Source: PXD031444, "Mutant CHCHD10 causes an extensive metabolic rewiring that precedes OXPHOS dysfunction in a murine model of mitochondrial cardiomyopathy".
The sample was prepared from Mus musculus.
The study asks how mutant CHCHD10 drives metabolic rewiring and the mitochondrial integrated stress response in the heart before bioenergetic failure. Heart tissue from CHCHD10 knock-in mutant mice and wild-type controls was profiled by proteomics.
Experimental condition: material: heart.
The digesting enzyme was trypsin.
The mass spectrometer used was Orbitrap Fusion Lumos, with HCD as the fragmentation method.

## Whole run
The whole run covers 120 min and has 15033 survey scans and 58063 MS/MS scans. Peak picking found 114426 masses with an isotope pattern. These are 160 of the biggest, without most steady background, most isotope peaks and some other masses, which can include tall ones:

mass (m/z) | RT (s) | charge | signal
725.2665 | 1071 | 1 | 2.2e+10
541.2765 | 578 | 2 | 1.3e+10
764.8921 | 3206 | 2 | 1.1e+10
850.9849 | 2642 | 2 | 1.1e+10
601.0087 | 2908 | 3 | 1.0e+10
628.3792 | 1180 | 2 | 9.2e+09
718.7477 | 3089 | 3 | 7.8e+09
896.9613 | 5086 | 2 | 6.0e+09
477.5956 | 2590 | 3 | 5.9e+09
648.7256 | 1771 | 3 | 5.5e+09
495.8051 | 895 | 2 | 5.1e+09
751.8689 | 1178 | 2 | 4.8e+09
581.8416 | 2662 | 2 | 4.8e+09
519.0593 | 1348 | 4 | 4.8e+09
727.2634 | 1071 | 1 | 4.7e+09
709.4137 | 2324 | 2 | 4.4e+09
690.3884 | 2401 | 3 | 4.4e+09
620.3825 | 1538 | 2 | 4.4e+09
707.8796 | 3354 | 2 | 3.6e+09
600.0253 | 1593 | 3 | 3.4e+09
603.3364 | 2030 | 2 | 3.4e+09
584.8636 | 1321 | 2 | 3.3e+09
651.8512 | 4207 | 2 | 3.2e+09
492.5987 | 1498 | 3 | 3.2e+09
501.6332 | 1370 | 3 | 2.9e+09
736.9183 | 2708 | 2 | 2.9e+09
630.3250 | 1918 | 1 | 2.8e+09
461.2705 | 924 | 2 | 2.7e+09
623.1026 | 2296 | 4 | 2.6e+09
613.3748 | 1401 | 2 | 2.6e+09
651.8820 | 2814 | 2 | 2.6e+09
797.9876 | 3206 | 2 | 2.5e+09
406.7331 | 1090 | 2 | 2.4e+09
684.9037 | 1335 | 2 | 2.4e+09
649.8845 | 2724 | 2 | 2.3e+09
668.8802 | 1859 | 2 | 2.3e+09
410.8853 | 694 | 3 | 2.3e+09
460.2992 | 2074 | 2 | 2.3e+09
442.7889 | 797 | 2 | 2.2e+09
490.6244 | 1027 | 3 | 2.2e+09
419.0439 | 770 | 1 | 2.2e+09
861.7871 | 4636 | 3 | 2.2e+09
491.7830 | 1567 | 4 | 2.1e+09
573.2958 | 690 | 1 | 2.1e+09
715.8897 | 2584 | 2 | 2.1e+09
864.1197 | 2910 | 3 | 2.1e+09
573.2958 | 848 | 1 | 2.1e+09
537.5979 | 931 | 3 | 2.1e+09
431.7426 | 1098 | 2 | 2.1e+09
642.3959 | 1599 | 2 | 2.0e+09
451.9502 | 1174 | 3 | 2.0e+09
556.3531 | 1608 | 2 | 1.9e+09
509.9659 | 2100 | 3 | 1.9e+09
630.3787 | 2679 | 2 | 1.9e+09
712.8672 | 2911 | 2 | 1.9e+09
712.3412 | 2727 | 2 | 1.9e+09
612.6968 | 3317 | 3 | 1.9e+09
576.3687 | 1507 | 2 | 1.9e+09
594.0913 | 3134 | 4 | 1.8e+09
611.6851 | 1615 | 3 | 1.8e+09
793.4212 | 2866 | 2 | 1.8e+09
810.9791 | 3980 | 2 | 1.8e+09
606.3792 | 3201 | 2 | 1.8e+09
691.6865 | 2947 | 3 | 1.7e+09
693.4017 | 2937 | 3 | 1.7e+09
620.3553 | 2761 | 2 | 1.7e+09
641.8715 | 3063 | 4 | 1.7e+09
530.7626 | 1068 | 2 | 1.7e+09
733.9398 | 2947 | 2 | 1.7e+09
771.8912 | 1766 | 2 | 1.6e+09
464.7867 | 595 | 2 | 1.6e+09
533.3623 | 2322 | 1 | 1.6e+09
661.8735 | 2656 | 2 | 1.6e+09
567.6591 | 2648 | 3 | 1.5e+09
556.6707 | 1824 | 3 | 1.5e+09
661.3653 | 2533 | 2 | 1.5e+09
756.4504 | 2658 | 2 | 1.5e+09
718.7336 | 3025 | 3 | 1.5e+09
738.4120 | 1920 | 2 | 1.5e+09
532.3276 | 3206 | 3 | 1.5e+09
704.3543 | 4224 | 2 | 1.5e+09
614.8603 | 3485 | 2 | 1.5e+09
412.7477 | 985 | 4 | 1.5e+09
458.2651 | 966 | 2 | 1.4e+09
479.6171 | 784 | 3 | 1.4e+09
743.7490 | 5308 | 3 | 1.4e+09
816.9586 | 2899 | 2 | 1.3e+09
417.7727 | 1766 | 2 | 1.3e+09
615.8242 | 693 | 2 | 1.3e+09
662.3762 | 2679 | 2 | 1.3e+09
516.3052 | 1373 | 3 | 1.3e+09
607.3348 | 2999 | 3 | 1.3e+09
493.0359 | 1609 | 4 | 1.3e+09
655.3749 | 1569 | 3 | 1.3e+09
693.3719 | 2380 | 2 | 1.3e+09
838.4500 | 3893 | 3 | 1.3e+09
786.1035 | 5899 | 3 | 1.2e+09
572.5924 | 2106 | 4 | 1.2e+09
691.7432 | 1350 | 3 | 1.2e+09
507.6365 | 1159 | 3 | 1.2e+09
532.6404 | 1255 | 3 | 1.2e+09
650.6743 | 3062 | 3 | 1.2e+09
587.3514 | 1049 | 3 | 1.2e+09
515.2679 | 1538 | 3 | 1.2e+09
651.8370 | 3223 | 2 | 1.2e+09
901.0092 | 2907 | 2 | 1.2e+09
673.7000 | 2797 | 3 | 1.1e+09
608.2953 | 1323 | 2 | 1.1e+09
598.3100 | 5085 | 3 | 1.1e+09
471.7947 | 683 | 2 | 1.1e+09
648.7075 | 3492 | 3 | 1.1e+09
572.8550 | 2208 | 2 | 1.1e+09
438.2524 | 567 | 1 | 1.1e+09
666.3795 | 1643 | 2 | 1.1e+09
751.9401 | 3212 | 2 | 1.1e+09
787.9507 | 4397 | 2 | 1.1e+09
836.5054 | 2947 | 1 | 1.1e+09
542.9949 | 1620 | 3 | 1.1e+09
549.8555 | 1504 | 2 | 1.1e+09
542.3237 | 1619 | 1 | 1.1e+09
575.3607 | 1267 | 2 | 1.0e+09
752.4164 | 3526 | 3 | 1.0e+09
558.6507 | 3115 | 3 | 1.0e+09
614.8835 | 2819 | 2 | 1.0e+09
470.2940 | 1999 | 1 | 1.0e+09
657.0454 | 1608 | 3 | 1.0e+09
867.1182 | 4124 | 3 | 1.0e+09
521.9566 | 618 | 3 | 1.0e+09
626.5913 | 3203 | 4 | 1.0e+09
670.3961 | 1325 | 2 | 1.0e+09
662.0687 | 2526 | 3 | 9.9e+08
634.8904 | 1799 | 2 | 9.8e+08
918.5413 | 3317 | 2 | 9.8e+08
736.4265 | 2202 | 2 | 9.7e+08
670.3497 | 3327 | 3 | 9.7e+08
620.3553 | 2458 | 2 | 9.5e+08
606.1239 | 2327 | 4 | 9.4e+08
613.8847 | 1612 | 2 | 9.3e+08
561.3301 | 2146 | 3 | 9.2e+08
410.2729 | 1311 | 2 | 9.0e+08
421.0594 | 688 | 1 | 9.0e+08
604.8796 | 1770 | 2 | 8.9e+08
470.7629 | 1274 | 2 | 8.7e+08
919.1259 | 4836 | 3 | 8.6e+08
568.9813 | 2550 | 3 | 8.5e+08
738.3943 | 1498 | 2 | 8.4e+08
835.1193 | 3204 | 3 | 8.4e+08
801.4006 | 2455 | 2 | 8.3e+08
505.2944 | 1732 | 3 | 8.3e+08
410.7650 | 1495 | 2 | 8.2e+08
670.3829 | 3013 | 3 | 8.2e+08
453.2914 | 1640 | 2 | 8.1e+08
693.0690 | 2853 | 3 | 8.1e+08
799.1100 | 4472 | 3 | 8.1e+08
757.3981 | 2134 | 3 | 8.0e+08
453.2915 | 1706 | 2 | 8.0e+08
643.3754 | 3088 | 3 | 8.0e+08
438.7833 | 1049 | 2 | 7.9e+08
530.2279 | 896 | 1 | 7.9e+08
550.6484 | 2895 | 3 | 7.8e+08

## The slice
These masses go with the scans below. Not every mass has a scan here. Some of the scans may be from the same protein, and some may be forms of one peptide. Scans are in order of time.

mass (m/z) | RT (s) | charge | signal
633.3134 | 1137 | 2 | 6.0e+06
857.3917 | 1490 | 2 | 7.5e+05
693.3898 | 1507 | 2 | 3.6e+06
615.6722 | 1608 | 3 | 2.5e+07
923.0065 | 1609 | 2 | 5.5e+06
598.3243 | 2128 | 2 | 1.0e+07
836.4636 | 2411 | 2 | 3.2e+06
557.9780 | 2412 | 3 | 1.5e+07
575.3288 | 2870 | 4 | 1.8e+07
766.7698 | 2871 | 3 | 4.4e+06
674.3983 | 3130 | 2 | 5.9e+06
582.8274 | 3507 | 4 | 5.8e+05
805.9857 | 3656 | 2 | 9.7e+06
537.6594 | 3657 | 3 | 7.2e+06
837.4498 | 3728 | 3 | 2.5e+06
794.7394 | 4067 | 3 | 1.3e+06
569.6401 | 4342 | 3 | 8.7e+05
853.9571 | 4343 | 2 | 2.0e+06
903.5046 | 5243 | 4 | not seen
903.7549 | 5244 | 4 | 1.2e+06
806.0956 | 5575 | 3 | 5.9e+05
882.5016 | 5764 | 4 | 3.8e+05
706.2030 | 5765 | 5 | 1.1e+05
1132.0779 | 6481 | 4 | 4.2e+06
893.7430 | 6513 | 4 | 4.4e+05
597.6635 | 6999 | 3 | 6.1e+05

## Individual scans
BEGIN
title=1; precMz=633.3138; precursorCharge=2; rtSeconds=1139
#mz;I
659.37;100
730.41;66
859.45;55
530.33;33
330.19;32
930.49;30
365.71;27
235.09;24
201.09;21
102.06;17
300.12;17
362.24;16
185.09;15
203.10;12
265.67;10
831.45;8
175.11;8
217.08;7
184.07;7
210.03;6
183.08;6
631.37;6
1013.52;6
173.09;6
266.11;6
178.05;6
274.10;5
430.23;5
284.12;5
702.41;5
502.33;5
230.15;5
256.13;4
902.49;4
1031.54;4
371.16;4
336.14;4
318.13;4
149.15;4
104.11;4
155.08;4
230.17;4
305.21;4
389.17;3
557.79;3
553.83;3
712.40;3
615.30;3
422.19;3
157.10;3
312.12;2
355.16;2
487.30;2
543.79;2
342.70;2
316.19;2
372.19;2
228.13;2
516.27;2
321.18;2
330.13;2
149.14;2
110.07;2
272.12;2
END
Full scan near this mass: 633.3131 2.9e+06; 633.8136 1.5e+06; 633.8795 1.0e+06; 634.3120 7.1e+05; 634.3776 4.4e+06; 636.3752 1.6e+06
Match: (+304.21)-GPAEAEATTD (0.99)
From: Twinfilin-1 (Twf1, Q91YR1)
Fragment annotation:
imm E 102.06
int. AT-H2O 155.08
int. AT 173.09
int. TT-CO 175.11
int. AE-H2O 183.08
int. TT-H2O 185.09
int. AE 201.09
int. TT 203.10
y2-H2O 217.08
y2 235.09
int. AEA 272.12
intact tag 305.21
int. EAE-H2O 312.12
y3-H2O 318.13
int. EAE 330.13
y3 336.14
b1 362.24
y4-H2O 389.17
a3 502.33
b3 530.33
a4 631.37
b4 659.37
a5 702.41
b5-H2O 712.40
b5 730.41
a6 831.45
b6 859.45
a7 902.49
b7 930.49
b8-H2O 1013.52
b8 1031.54

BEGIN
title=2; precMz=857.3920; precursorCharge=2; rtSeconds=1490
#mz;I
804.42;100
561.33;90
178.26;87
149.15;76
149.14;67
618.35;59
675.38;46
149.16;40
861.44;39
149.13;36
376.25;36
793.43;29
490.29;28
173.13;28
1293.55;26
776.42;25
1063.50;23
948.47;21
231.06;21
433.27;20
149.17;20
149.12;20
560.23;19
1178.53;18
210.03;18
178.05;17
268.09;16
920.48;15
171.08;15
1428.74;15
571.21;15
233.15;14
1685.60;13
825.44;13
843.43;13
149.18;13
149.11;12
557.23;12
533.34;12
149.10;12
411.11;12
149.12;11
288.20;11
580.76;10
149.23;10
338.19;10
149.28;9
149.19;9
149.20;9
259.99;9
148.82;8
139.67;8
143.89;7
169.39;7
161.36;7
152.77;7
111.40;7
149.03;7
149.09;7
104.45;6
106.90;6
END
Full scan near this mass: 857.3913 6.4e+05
Match: (+304.21)-AGGAGGEGSDDDTSLT (0.99)
From: START domain-containing protein 10 (Stard10, Q9JMD3)
Fragment annotation:
y2 233.15
b1 376.25
b2 433.27
b3 490.29
a4 533.34
b4 561.33
b5 618.35
b6 675.38
a7 776.42
b7 804.42
b8-H2O 843.43
b8 861.44
a9 920.48
b9 948.47
b10 1063.50
b11 1178.53
b12 1293.55

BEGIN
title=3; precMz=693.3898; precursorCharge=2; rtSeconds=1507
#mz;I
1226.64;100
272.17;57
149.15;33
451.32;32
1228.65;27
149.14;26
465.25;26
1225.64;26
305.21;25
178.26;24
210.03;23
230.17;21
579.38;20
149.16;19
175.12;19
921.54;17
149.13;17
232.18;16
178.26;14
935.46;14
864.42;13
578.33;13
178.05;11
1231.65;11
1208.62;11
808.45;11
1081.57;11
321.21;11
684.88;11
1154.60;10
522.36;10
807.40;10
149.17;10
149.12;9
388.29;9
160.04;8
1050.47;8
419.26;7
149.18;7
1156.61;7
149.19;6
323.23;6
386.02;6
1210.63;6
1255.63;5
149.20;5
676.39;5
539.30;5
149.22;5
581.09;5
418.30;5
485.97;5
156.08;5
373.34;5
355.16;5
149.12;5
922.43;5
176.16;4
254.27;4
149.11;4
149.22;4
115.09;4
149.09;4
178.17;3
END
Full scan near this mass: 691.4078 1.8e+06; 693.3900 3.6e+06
Match: (+304.21)-C(+57.02)LDNGAK(+304.21) (0.95)
From: Phosphoglycerate kinase 1 (Pgk1, P09411) (or a close relative)
Fragment annotation:
intact tag 305.21
y1 451.32
b1 465.25
y2 522.36
b2 578.33
y3 579.38
y4-NH3 676.39
prec-NH3²⁺ 684.88
b4 807.40
y5 808.45
b5 864.42
y6 921.54
b6 935.46

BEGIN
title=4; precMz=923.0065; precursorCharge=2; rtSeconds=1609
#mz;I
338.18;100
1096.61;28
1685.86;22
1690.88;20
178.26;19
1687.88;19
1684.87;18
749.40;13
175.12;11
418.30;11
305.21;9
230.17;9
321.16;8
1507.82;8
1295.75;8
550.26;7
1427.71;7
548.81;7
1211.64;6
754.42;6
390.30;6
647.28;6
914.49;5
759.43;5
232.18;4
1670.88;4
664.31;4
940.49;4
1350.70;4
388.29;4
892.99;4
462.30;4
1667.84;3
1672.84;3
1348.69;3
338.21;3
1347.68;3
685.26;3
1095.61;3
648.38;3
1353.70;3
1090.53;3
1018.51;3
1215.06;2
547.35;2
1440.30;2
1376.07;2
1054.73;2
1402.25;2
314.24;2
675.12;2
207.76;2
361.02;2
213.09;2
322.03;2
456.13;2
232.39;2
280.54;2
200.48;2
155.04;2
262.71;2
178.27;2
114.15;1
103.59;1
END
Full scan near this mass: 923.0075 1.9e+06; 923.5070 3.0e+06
Match: (+304.21)-ISEDK(+304.21)NPDYR (0.99)
From: Junction plakoglobin (Jup, Q02257)
Fragment annotation:
y1 175.12
int. PD 213.09
intact tag 305.21
y2-NH3 321.16
y2 338.18
a1 390.30
b1 418.30
int. K(+304.21)N 547.35
y6²⁺ 548.81
y4 550.26
y5-NH3 647.28
b6²⁺ 648.38
y5 664.31
b4 749.40
b8²⁺ 754.42
int. DK(+304.21)NP 759.43
prec-NH3²⁺ 914.49
y6 1096.61
y7 1211.64
b6 1295.75
y9 1427.71
b8 1507.82
b9 1670.88

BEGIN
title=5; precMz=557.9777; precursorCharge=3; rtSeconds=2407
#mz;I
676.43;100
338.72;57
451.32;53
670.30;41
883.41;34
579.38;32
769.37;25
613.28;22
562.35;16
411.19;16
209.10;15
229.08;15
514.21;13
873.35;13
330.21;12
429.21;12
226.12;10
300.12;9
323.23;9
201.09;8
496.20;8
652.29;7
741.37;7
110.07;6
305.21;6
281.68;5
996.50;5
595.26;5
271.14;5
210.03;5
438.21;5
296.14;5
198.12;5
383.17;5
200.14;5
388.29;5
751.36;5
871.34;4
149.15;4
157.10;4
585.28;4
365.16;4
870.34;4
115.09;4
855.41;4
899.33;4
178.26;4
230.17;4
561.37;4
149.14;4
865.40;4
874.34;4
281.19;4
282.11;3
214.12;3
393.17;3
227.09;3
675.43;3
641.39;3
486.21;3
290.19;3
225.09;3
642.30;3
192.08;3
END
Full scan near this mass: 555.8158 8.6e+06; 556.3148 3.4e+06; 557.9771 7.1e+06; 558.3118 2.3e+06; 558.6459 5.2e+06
Match: AHSSMVGVNLPQK(+304.21) (0.99)
From: Phosphoglycerate kinase 1 (Pgk1, P09411)
Fragment annotation:
imm H 110.07
int. VG 157.10
int. PQ-CO 198.12
b2 209.10
int. VN 214.12
int. PQ 226.12
int. GVN 271.14
y2-NH3²⁺ 281.68
y2²⁺ 290.19
b3 296.14
intact tag 305.21
y3-NH3²⁺ 330.21
y3²⁺ 338.72
b4-H2O 365.16
b4 383.17
y1 451.32
a5 486.21
b5-H2O 496.20
b5 514.21
y2-H2O 561.37
y2-NH3 562.35
y2 579.38
a6 585.28
b6-H2O 595.26
b6 613.28
a7 642.30
b7-H2O 652.29
b7 670.30
y3 676.43
a8 741.37
b8-H2O 751.36
b8 769.37
a9 855.41
b9-H2O 865.40
b9 883.41
b10 996.50

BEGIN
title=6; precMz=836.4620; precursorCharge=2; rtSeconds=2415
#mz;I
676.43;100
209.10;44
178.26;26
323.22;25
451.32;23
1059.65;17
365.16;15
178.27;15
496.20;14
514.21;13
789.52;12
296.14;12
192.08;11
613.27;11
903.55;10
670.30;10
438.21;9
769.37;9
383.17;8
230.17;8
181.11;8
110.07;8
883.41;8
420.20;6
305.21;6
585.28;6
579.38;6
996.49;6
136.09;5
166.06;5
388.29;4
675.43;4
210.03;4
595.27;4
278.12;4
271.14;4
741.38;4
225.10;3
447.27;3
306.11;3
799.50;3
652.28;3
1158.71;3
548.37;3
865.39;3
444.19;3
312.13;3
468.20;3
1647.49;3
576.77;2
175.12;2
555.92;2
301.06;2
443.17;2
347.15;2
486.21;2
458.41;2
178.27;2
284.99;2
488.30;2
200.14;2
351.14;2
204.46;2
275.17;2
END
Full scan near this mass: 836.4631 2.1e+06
The same neutral mass as scan 5, at another charge and at about the same time. The peaks in common include scan 5's b6, b7, b8, b9, b10, y1, y2 and y3.
Match: AHSSMVGVNLPQK(+304.21) (0.99)
From: Phosphoglycerate kinase 1 (Pgk1, P09411)
Fragment annotation:
imm H 110.07
a2 181.11
b2 209.10
int. HS 225.10
int. GVN 271.14
b3-H2O 278.12
b3 296.14
intact tag 305.21
int. SSM 306.11
int. HSS 312.13
b4-H2O 365.16
b4 383.17
int. HSSM 443.17
y1 451.32
a5 486.21
b5-H2O 496.20
b5 514.21
y2 579.38
a6 585.28
b6-H2O 595.27
b6 613.27
b7-H2O 652.28
b7 670.30
y3 676.43
a8 741.38
b8 769.37
y4 789.52
b9-H2O 865.39
b9 883.41
y5 903.55
b10 996.49
y7 1059.65
y8 1158.71

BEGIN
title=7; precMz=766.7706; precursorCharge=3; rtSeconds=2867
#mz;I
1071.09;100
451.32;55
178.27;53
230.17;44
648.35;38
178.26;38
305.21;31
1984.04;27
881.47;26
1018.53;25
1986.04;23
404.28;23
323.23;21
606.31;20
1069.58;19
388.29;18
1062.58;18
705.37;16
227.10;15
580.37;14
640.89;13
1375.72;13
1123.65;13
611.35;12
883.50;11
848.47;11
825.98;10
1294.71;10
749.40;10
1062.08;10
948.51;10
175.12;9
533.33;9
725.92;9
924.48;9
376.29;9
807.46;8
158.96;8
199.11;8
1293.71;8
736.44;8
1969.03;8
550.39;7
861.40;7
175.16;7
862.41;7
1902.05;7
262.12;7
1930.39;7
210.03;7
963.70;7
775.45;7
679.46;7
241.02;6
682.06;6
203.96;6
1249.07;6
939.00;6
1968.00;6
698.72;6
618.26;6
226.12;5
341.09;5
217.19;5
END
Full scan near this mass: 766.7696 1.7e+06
Match: (+304.21)-VEDTVK(+304.21)HDWEK(+304.21) (0.99)
From: Thioredoxin reductase 1, cytoplasmic (Txnrd1, Q9JMH6)
Fragment annotation:
intact tag 305.21
a1 376.29
b1 404.28
y1 451.32
b2 533.33
y2 580.37
b6²⁺ 640.89
b3 648.35
y6²⁺ 725.92
b4 749.40
y7²⁺ 775.45
y8²⁺ 825.98
b5 848.47
y4 881.47
y9²⁺ 883.50
b10²⁺ 924.48
y10-H2O²⁺ 939.00
y5 1018.53

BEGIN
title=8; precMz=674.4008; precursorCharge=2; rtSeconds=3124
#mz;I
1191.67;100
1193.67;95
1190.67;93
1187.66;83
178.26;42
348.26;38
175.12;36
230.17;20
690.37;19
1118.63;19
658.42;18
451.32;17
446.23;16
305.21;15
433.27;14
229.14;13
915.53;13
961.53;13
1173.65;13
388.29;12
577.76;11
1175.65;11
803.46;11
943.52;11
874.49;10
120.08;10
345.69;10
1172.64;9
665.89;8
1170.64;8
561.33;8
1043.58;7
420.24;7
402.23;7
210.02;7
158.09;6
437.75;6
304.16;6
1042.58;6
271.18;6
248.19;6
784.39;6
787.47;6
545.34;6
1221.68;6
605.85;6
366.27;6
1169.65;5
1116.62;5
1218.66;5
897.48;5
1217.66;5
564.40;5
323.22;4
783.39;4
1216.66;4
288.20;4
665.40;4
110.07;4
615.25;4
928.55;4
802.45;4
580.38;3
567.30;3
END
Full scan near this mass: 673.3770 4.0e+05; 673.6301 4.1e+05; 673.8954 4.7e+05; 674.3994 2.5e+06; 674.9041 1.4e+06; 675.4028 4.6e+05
Match: (+304.21)-QQELASVLR (0.99)
From: Pre-B-cell leukemia transcription factor-interacting protein 1 (Pbxip1, Q3TVI8)
Fragment annotation:
y1-NH3 158.09
y1 175.12
y4-NH3²⁺ 229.14
y2-NH3 271.18
y2 288.20
intact tag 305.21
b1 433.27
y5 545.34
b2 561.33
y6 658.42
prec-H2O²⁺ 665.40
prec-NH3²⁺ 665.89
b3 690.37
y7 787.47
b4 803.46
b5 874.49
y8 915.53
b6-H2O 943.52
b6 961.53
b7-H2O 1042.58
b7-H2O iso1 1043.58

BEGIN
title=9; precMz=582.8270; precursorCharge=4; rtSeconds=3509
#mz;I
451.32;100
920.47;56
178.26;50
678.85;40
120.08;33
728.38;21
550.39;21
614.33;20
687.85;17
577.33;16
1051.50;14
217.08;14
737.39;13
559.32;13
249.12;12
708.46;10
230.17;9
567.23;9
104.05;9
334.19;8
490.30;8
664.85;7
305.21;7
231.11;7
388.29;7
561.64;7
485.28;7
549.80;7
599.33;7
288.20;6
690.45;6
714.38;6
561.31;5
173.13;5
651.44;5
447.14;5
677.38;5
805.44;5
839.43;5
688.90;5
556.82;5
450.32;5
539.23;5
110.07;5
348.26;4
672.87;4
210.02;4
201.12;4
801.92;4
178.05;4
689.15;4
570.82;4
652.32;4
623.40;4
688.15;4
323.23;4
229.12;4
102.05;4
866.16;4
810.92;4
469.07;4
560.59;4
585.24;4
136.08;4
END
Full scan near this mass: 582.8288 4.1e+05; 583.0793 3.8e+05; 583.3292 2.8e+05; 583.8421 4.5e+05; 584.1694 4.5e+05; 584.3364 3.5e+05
Match: EFGGGHIK(+304.21)DEVFGTVK(+304.21) (0.90)
From: Twinfilin-1 (Twf1, Q91YR1)
Fragment annotation:
a1 102.05
imm H 110.07
imm F 120.08
int. TV-CO 173.13
int. TV 201.12
int. EV 229.12
a2 249.12
intact tag 305.21
y1 451.32
y2 550.39
b8-H2O²⁺ 556.82
b6-H2O 567.23
b6 585.24
b9-H2O²⁺ 614.33
y3 651.44
int. K(+304.21)DE 677.38
b10-H2O²⁺ 678.85
b10²⁺ 687.85
y4-H2O 690.45
y4 708.46
b11-H2O²⁺ 728.38
b11²⁺ 737.39
b12-H2O²⁺ 801.92
b12²⁺ 810.92
b13²⁺ 839.43

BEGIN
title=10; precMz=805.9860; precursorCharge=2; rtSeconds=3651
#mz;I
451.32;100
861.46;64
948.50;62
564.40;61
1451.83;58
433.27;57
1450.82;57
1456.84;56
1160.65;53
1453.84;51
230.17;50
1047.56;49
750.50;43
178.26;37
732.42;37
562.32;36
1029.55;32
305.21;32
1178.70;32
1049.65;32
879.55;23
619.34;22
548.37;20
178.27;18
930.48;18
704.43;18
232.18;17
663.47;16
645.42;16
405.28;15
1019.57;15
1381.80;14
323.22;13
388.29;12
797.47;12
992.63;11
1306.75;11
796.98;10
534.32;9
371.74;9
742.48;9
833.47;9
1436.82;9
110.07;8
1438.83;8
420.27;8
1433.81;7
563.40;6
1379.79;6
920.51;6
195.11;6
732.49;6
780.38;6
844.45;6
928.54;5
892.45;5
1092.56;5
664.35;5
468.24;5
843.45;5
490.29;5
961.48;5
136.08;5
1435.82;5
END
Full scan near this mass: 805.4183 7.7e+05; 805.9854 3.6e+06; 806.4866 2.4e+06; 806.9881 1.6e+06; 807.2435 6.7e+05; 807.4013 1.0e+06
Match: (+304.21)-QEGLESVLK(+304.21) (0.99)
From: Junction plakoglobin (Jup, Q02257)
Fragment annotation:
intact tag 305.21
a1 405.28
b1 433.27
y1 451.32
a2 534.32
b2 562.32
y2 564.40
b3 619.34
y3 663.47
a4 704.43
b4 732.42
y4-H2O 732.49
y4 750.50
prec-H2O²⁺ 796.98
prec-NH3²⁺ 797.47
a5 833.47
b5-H2O 843.45
b5 861.46
y5 879.55
b6-H2O 930.48
b6 948.50
y6 992.63
a7 1019.57
b7-H2O 1029.55
b7 1047.56
y7 1049.65
b8 1160.65
y8 1178.70

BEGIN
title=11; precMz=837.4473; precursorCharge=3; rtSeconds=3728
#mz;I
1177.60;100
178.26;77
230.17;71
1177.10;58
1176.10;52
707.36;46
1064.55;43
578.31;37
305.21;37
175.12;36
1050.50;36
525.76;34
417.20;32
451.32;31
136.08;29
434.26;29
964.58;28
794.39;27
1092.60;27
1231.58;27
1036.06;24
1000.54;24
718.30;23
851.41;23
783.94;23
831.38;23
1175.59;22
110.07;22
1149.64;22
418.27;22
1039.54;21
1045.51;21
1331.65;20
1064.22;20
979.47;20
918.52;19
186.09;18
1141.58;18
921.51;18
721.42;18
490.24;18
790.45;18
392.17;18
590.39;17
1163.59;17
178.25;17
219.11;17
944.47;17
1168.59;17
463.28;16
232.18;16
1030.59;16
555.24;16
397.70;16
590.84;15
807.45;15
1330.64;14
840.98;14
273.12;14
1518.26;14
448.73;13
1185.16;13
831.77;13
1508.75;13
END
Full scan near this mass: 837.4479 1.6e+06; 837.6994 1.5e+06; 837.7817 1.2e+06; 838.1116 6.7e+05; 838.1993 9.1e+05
Match: (+304.21)-EQGK(+304.21)EVGETLLYYGC(+57.02)R (0.99)
From: NADPH--cytochrome P450 reductase (Por, P37040)
Fragment annotation:
imm Y 136.08
y1 175.12
intact tag 305.21
y3 392.17
b1 434.26
y4 555.24
b5²⁺ 590.84
y5 718.30
b9²⁺ 783.94
y6 831.38
prec-NH3³⁺ 831.77
y7 944.47
y8 1045.51
y10 1231.58
y11 1330.64
y11 iso1 1331.65

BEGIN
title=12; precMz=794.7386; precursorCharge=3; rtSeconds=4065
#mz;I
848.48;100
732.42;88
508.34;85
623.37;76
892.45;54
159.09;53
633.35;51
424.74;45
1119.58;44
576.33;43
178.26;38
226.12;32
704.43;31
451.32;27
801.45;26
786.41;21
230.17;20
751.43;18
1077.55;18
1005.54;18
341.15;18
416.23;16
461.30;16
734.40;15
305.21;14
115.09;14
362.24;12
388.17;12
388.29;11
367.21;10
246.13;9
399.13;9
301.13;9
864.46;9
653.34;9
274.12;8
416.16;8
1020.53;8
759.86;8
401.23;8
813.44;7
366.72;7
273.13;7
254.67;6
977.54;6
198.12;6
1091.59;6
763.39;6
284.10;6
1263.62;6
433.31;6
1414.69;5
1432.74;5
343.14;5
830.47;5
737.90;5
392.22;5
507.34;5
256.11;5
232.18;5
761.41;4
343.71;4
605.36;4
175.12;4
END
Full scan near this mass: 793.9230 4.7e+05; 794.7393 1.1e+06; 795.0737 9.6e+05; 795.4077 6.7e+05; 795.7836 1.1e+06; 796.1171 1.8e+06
Match: (+304.21)-GVDGVC(+57.02)LNWGGDPQDGK(+304.21) (0.99)
From: Pre-B-cell leukemia transcription factor-interacting protein 1 (Pbxip1, Q3TVI8)
Fragment annotation:
imm W 159.09
int. PQ-CO 198.12
int. PQ 226.12
int. C(+57.02)L-CO 246.13
y2²⁺ 254.67
int. NW-CO 273.13
int. C(+57.02)L 274.12
int. NW 301.13
intact tag 305.21
int. DPQ 341.15
b1 362.24
y4-H2O²⁺ 367.21
int. C(+57.02)LN 388.17
int. WGGD 416.16
y5-NH3²⁺ 416.23
y5²⁺ 424.74
a2 433.31
y1 451.32
b2 461.30
y2 508.34
b3 576.33
y3-H2O 605.36
y3 623.37
b4 633.35
a5 704.43
b5 732.42
y4-NH3 734.40
y4 751.43
y5-H2O 830.47
y5 848.48
a6 864.46
b6 892.45
a7 977.54
b7 1005.54
y7 1020.53
y8 1077.55
a8 1091.59
b8 1119.58
y9 1263.62

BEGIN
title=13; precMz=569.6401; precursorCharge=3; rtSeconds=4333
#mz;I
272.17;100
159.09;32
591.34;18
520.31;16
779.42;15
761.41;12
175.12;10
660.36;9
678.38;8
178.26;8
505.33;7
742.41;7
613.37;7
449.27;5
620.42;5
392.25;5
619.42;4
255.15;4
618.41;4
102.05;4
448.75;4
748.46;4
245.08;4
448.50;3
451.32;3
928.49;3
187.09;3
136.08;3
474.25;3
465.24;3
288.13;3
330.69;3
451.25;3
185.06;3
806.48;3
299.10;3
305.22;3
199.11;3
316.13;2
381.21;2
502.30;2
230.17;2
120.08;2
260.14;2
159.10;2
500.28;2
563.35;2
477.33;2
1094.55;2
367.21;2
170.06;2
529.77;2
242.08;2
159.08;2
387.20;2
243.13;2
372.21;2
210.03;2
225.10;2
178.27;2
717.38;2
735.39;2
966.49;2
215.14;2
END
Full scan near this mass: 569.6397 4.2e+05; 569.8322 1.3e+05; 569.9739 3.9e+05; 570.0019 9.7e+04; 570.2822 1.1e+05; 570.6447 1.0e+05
Match: (+304.21)-GSAASTWELLDPR (0.99)
From: Probable cysteine--tRNA ligase, mitochondrial (Cars2, Q8BYM8)
Fragment annotation:
imm E 102.05
imm W 159.09
y1 175.12
int. EL-CO 215.14
int. EL 243.13
y2-NH3 255.15
int. TW-CO 260.14
y2 272.17
int. TW 288.13
intact tag 305.22
int. WE 316.13
y3 387.20
b2 449.27
y4 500.28
b3-H2O 502.30
b3 520.31
a4 563.35
b4 591.34
y5 613.37
b5-H2O 660.36
b5 678.38
y6 742.41
b6-H2O 761.41
b6 779.42
y7 928.49
b8 1094.55

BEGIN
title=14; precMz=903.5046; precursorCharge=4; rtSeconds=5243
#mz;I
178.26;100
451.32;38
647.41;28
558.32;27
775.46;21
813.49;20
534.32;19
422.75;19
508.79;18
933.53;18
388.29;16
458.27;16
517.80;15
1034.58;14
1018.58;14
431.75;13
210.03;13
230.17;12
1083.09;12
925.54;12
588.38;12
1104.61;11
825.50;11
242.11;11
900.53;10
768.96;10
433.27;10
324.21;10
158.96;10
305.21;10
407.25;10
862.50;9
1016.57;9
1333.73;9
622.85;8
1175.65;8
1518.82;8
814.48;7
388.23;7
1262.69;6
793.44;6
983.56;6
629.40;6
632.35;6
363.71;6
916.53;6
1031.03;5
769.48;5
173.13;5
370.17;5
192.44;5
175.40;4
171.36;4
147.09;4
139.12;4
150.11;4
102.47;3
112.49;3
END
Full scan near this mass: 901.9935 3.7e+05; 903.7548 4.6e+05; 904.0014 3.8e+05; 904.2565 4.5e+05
Match: (+304.21)-QTLQSATVEAIEADEAIK(+304.21)GFSPQHK(+304.21) (0.99)
From: Protein phosphatase 3 catalytic subunit alpha (Ppp3ca, P63328)
Fragment annotation:
intact tag 305.21
y4²⁺ 407.25
b1 433.27
y1 451.32
b2 534.32
y2 588.38
b3-H2O 629.40
b3 647.41
y8²⁺ 768.96
b4 775.46
y4 813.49
y9²⁺ 825.50
b5 862.50
y5 900.53
y11-H2O²⁺ 916.53
y11²⁺ 925.54
b6 933.53
b7-H2O 1016.57
y13²⁺ 1018.58
b7 1034.58
y14²⁺ 1083.09
y7 1104.61
b9 1262.69
b10 1333.73

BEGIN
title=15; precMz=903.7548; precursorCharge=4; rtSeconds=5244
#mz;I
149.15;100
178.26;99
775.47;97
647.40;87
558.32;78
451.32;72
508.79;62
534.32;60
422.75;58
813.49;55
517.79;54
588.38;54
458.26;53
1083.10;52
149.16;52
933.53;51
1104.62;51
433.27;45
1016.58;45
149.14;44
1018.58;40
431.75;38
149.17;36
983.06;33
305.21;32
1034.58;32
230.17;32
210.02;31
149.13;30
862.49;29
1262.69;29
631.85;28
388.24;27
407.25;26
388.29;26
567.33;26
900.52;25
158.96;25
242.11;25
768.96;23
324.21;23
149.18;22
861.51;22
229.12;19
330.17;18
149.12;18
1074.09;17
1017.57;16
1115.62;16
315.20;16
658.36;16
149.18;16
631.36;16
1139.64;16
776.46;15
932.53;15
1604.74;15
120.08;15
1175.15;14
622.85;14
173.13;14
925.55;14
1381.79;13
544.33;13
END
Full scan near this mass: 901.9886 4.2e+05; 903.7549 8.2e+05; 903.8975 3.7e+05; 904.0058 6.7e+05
Match: (+304.21)-QTLQSATVEAIEADEAIK(+304.21)GFSPQHK(+304.21) at M+1 (0.99)
From: Protein phosphatase 3 catalytic subunit alpha (Ppp3ca, P63328)
Fragment annotation:
imm F 120.08
int. VE 229.12
intact tag 305.21
int. TVE 330.17
y4²⁺ 407.25
b1 433.27
y1 451.32
b2 534.32
y2 588.38
b3 647.40
y8²⁺ 768.96
b4 775.47
y4 813.49
b5 862.49
y5 900.52
y11²⁺ 925.55
b6 933.53
y12²⁺ 983.06
b7-H2O 1016.58
y13²⁺ 1018.58
b7 1034.58
y14-H2O²⁺ 1074.09
y14²⁺ 1083.10
y7 1104.62
y15²⁺ 1139.64
y16²⁺ 1175.15
b9 1262.69

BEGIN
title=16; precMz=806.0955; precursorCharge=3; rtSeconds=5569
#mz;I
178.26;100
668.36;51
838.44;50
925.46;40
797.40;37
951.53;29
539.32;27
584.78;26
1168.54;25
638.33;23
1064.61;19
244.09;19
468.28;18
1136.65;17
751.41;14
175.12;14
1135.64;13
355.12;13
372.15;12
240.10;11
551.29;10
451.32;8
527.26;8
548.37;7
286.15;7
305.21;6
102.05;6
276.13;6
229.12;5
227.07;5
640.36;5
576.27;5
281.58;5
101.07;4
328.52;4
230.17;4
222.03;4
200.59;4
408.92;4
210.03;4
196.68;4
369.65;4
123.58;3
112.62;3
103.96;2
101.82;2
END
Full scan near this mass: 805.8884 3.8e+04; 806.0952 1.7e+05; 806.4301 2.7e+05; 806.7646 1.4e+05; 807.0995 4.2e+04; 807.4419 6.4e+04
Match: (+304.21)-YAEEQQDLALLSISTFQR (0.99)
From: AP-3 complex subunit beta-1 (Ap3b1, Q9Z1T1) (or a close relative)
Fragment annotation:
imm Q 101.07
imm E 102.05
y1 175.12
int. DL 229.12
int. QD 244.09
int. FQ 276.13
y2-NH3 286.15
intact tag 305.21
int. QQD 372.15
b1 468.28
b2 539.32
y4 551.29
y5 638.33
a3 640.36
b3 668.36
y6 751.41
b4 797.40
y7 838.44
b5 925.46
y8 951.53
y9 1064.61
y10 1135.64
y10 iso1 1136.65
b7 1168.54

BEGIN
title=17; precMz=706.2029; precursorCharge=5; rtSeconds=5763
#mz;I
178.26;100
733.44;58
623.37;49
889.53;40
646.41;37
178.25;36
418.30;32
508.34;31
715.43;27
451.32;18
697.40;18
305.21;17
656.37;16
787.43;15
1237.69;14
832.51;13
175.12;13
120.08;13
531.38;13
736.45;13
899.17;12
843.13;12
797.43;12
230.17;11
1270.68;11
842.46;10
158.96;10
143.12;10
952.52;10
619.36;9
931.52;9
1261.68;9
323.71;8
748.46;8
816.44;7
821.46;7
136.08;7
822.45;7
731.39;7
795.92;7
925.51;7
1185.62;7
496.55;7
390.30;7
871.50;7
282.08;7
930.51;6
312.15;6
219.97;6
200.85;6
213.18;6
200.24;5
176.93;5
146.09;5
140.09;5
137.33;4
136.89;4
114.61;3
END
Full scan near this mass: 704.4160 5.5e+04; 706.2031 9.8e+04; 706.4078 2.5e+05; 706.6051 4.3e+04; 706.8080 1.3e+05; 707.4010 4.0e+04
Match: (+304.21)-ILDSVGIEADDDRLNK(+304.21)VISELN(+0.98)GK(+304.21) (0.99)
From: Large ribosomal subunit protein P2 (Rplp2, P99027)
Fragment annotation:
intact tag 305.21
a1 390.30
b1 418.30
y1 451.32
y2 508.34
b2 531.38
y3 623.37
b3 646.41
b4-H2O 715.43
b4 733.44
y4 736.45
b17³⁺ 821.46
b5 832.51
y17³⁺ 842.46
b6 889.53
y19³⁺ 899.17
y6 952.52

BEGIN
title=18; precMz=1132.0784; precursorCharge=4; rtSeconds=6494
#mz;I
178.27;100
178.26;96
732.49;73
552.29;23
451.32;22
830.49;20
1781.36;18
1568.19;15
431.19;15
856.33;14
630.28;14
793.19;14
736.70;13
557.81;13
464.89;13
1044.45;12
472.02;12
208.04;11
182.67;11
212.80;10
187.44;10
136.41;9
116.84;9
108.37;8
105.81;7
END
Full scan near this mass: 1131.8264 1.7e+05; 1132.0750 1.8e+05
Match: no reliable match

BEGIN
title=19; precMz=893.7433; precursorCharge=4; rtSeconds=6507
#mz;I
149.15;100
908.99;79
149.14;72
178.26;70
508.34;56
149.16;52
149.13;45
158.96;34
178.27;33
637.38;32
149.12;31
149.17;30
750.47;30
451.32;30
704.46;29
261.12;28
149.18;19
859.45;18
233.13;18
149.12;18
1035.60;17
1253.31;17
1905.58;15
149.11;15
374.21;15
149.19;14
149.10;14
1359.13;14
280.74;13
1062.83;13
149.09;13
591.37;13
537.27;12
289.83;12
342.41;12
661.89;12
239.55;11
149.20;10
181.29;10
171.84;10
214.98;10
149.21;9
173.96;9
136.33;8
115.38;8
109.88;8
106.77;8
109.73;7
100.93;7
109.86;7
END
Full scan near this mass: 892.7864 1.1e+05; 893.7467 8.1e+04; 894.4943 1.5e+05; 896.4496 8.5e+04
Match: TGK(+304.21)IPVTDEEQTNVPYIYAIGDILEGK(+304.21) (0.90)
From: Thioredoxin reductase 1, cytoplasmic (Txnrd1, Q9JMH6)
Fragment annotation:
int. PYI 374.21
y1 451.32
y2 508.34
b3 591.37
y3 637.38
b4 704.46
y4 750.47
b13²⁺ 859.45
b14²⁺ 908.99
y7 1035.60

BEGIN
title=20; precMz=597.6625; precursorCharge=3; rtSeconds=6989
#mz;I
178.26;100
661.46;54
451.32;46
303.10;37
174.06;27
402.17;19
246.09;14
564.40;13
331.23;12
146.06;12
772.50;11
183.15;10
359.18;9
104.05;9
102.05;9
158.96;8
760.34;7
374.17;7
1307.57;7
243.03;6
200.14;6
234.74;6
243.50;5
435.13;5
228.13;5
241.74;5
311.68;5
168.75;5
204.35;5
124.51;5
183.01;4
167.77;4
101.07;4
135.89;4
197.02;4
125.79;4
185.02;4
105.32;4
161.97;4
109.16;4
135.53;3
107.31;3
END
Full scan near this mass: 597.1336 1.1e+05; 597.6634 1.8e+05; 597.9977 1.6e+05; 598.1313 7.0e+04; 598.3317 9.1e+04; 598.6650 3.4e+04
Match: (+42.01)-MEVMNLIEQPIK(+304.21) (0.99)
From: Junction plakoglobin (Jup, Q02257)
Fragment annotation:
imm Q 101.07
imm E 102.05
imm M 104.05
a1 146.06
b1 174.06
int. NL-CO 200.14
int. NL 228.13
int. MN 246.09
b2 303.10
y3²⁺ 331.23
int. MNL 359.18
a3 374.17
b3 402.17
y1 451.32
y2 564.40
y3 661.46
b6 760.34

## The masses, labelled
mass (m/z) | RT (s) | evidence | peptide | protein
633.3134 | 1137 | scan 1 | (+304.21)-GPAEAEATTD | Twf1
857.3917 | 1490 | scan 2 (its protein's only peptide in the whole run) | (+304.21)-AGGAGGEGSDDDTSLT | Stard10 (rests on one peptide)
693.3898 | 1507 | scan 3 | (+304.21)-C(+57.02)LDNGAK(+304.21) | Pgk1 (or a close relative)
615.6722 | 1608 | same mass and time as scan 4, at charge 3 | (+304.21)-ISEDK(+304.21)NPDYR | Jup
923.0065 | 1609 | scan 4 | (+304.21)-ISEDK(+304.21)NPDYR | Jup
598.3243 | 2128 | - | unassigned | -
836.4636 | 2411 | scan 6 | AHSSMVGVNLPQK(+304.21) | Pgk1
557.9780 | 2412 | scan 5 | AHSSMVGVNLPQK(+304.21) | Pgk1
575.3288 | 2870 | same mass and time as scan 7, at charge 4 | (+304.21)-VEDTVK(+304.21)HDWEK(+304.21) | Txnrd1
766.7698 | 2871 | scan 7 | (+304.21)-VEDTVK(+304.21)HDWEK(+304.21) | Txnrd1
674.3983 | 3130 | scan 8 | (+304.21)-QQELASVLR | Pbxip1
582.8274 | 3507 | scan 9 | EFGGGHIK(+304.21)DEVFGTVK(+304.21) | Twf1
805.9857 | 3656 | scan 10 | (+304.21)-QEGLESVLK(+304.21) | Jup
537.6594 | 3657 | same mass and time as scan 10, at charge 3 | (+304.21)-QEGLESVLK(+304.21) | Jup
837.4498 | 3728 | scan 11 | (+304.21)-EQGK(+304.21)EVGETLLYYGC(+57.02)R | Por
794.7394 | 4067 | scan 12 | (+304.21)-GVDGVC(+57.02)LNWGGDPQDGK(+304.21) | Pbxip1
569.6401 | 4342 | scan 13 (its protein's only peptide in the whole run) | (+304.21)-GSAASTWELLDPR | Cars2 (rests on one peptide)
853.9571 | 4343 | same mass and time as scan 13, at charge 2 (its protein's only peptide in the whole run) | (+304.21)-GSAASTWELLDPR | Cars2 (rests on one peptide)
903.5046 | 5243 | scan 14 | (+304.21)-QTLQSATVEAIEADEAIK(+304.21)GFSPQHK(+304.21) | Ppp3ca
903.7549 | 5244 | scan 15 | (+304.21)-QTLQSATVEAIEADEAIK(+304.21)GFSPQHK(+304.21) at M+1 | Ppp3ca
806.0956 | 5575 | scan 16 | (+304.21)-YAEEQQDLALLSISTFQR | Ap3b1 (or a close relative)
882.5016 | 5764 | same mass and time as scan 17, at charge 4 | (+304.21)-ILDSVGIEADDDRLNK(+304.21)VISELN(+0.98)GK(+304.21) | Rplp2
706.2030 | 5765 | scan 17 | (+304.21)-ILDSVGIEADDDRLNK(+304.21)VISELN(+0.98)GK(+304.21) | Rplp2
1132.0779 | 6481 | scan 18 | unassigned | -
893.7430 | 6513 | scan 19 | TGK(+304.21)IPVTDEEQTNVPYIYAIGDILEGK(+304.21) | Txnrd1
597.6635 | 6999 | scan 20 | (+42.01)-MEVMNLIEQPIK(+304.21) | Jup

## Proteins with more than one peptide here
- Scans 1 and 9: 2 peptides of Twinfilin-1 (Twf1, Q91YR1). These scans cover residues 111-126 and 341-350 of its 350 residues.
- Scans 3, 5 and 6: 2 peptides of Phosphoglycerate kinase 1 (Pgk1, P09411). These scans cover residues 50-56 and 172-184 of its 417 residues. 1 of the peptides could also come from a close relative.
- Scans 4, 10 and 20: 3 peptides of Junction plakoglobin (Jup, Q02257). These scans cover residues 1-12, 386-394 and 652-661 of its 745 residues.
- Scans 7 and 19: 2 peptides of Thioredoxin reductase 1, cytoplasmic (Txnrd1, Q9JMH6). These scans cover residues 204-214 and 427-453 of its 613 residues.
- Scans 8 and 12: 2 peptides of Pre-B-cell leukemia transcription factor-interacting protein 1 (Pbxip1, Q3TVI8). These scans cover residues 348-364 and 608-616 of its 727 residues.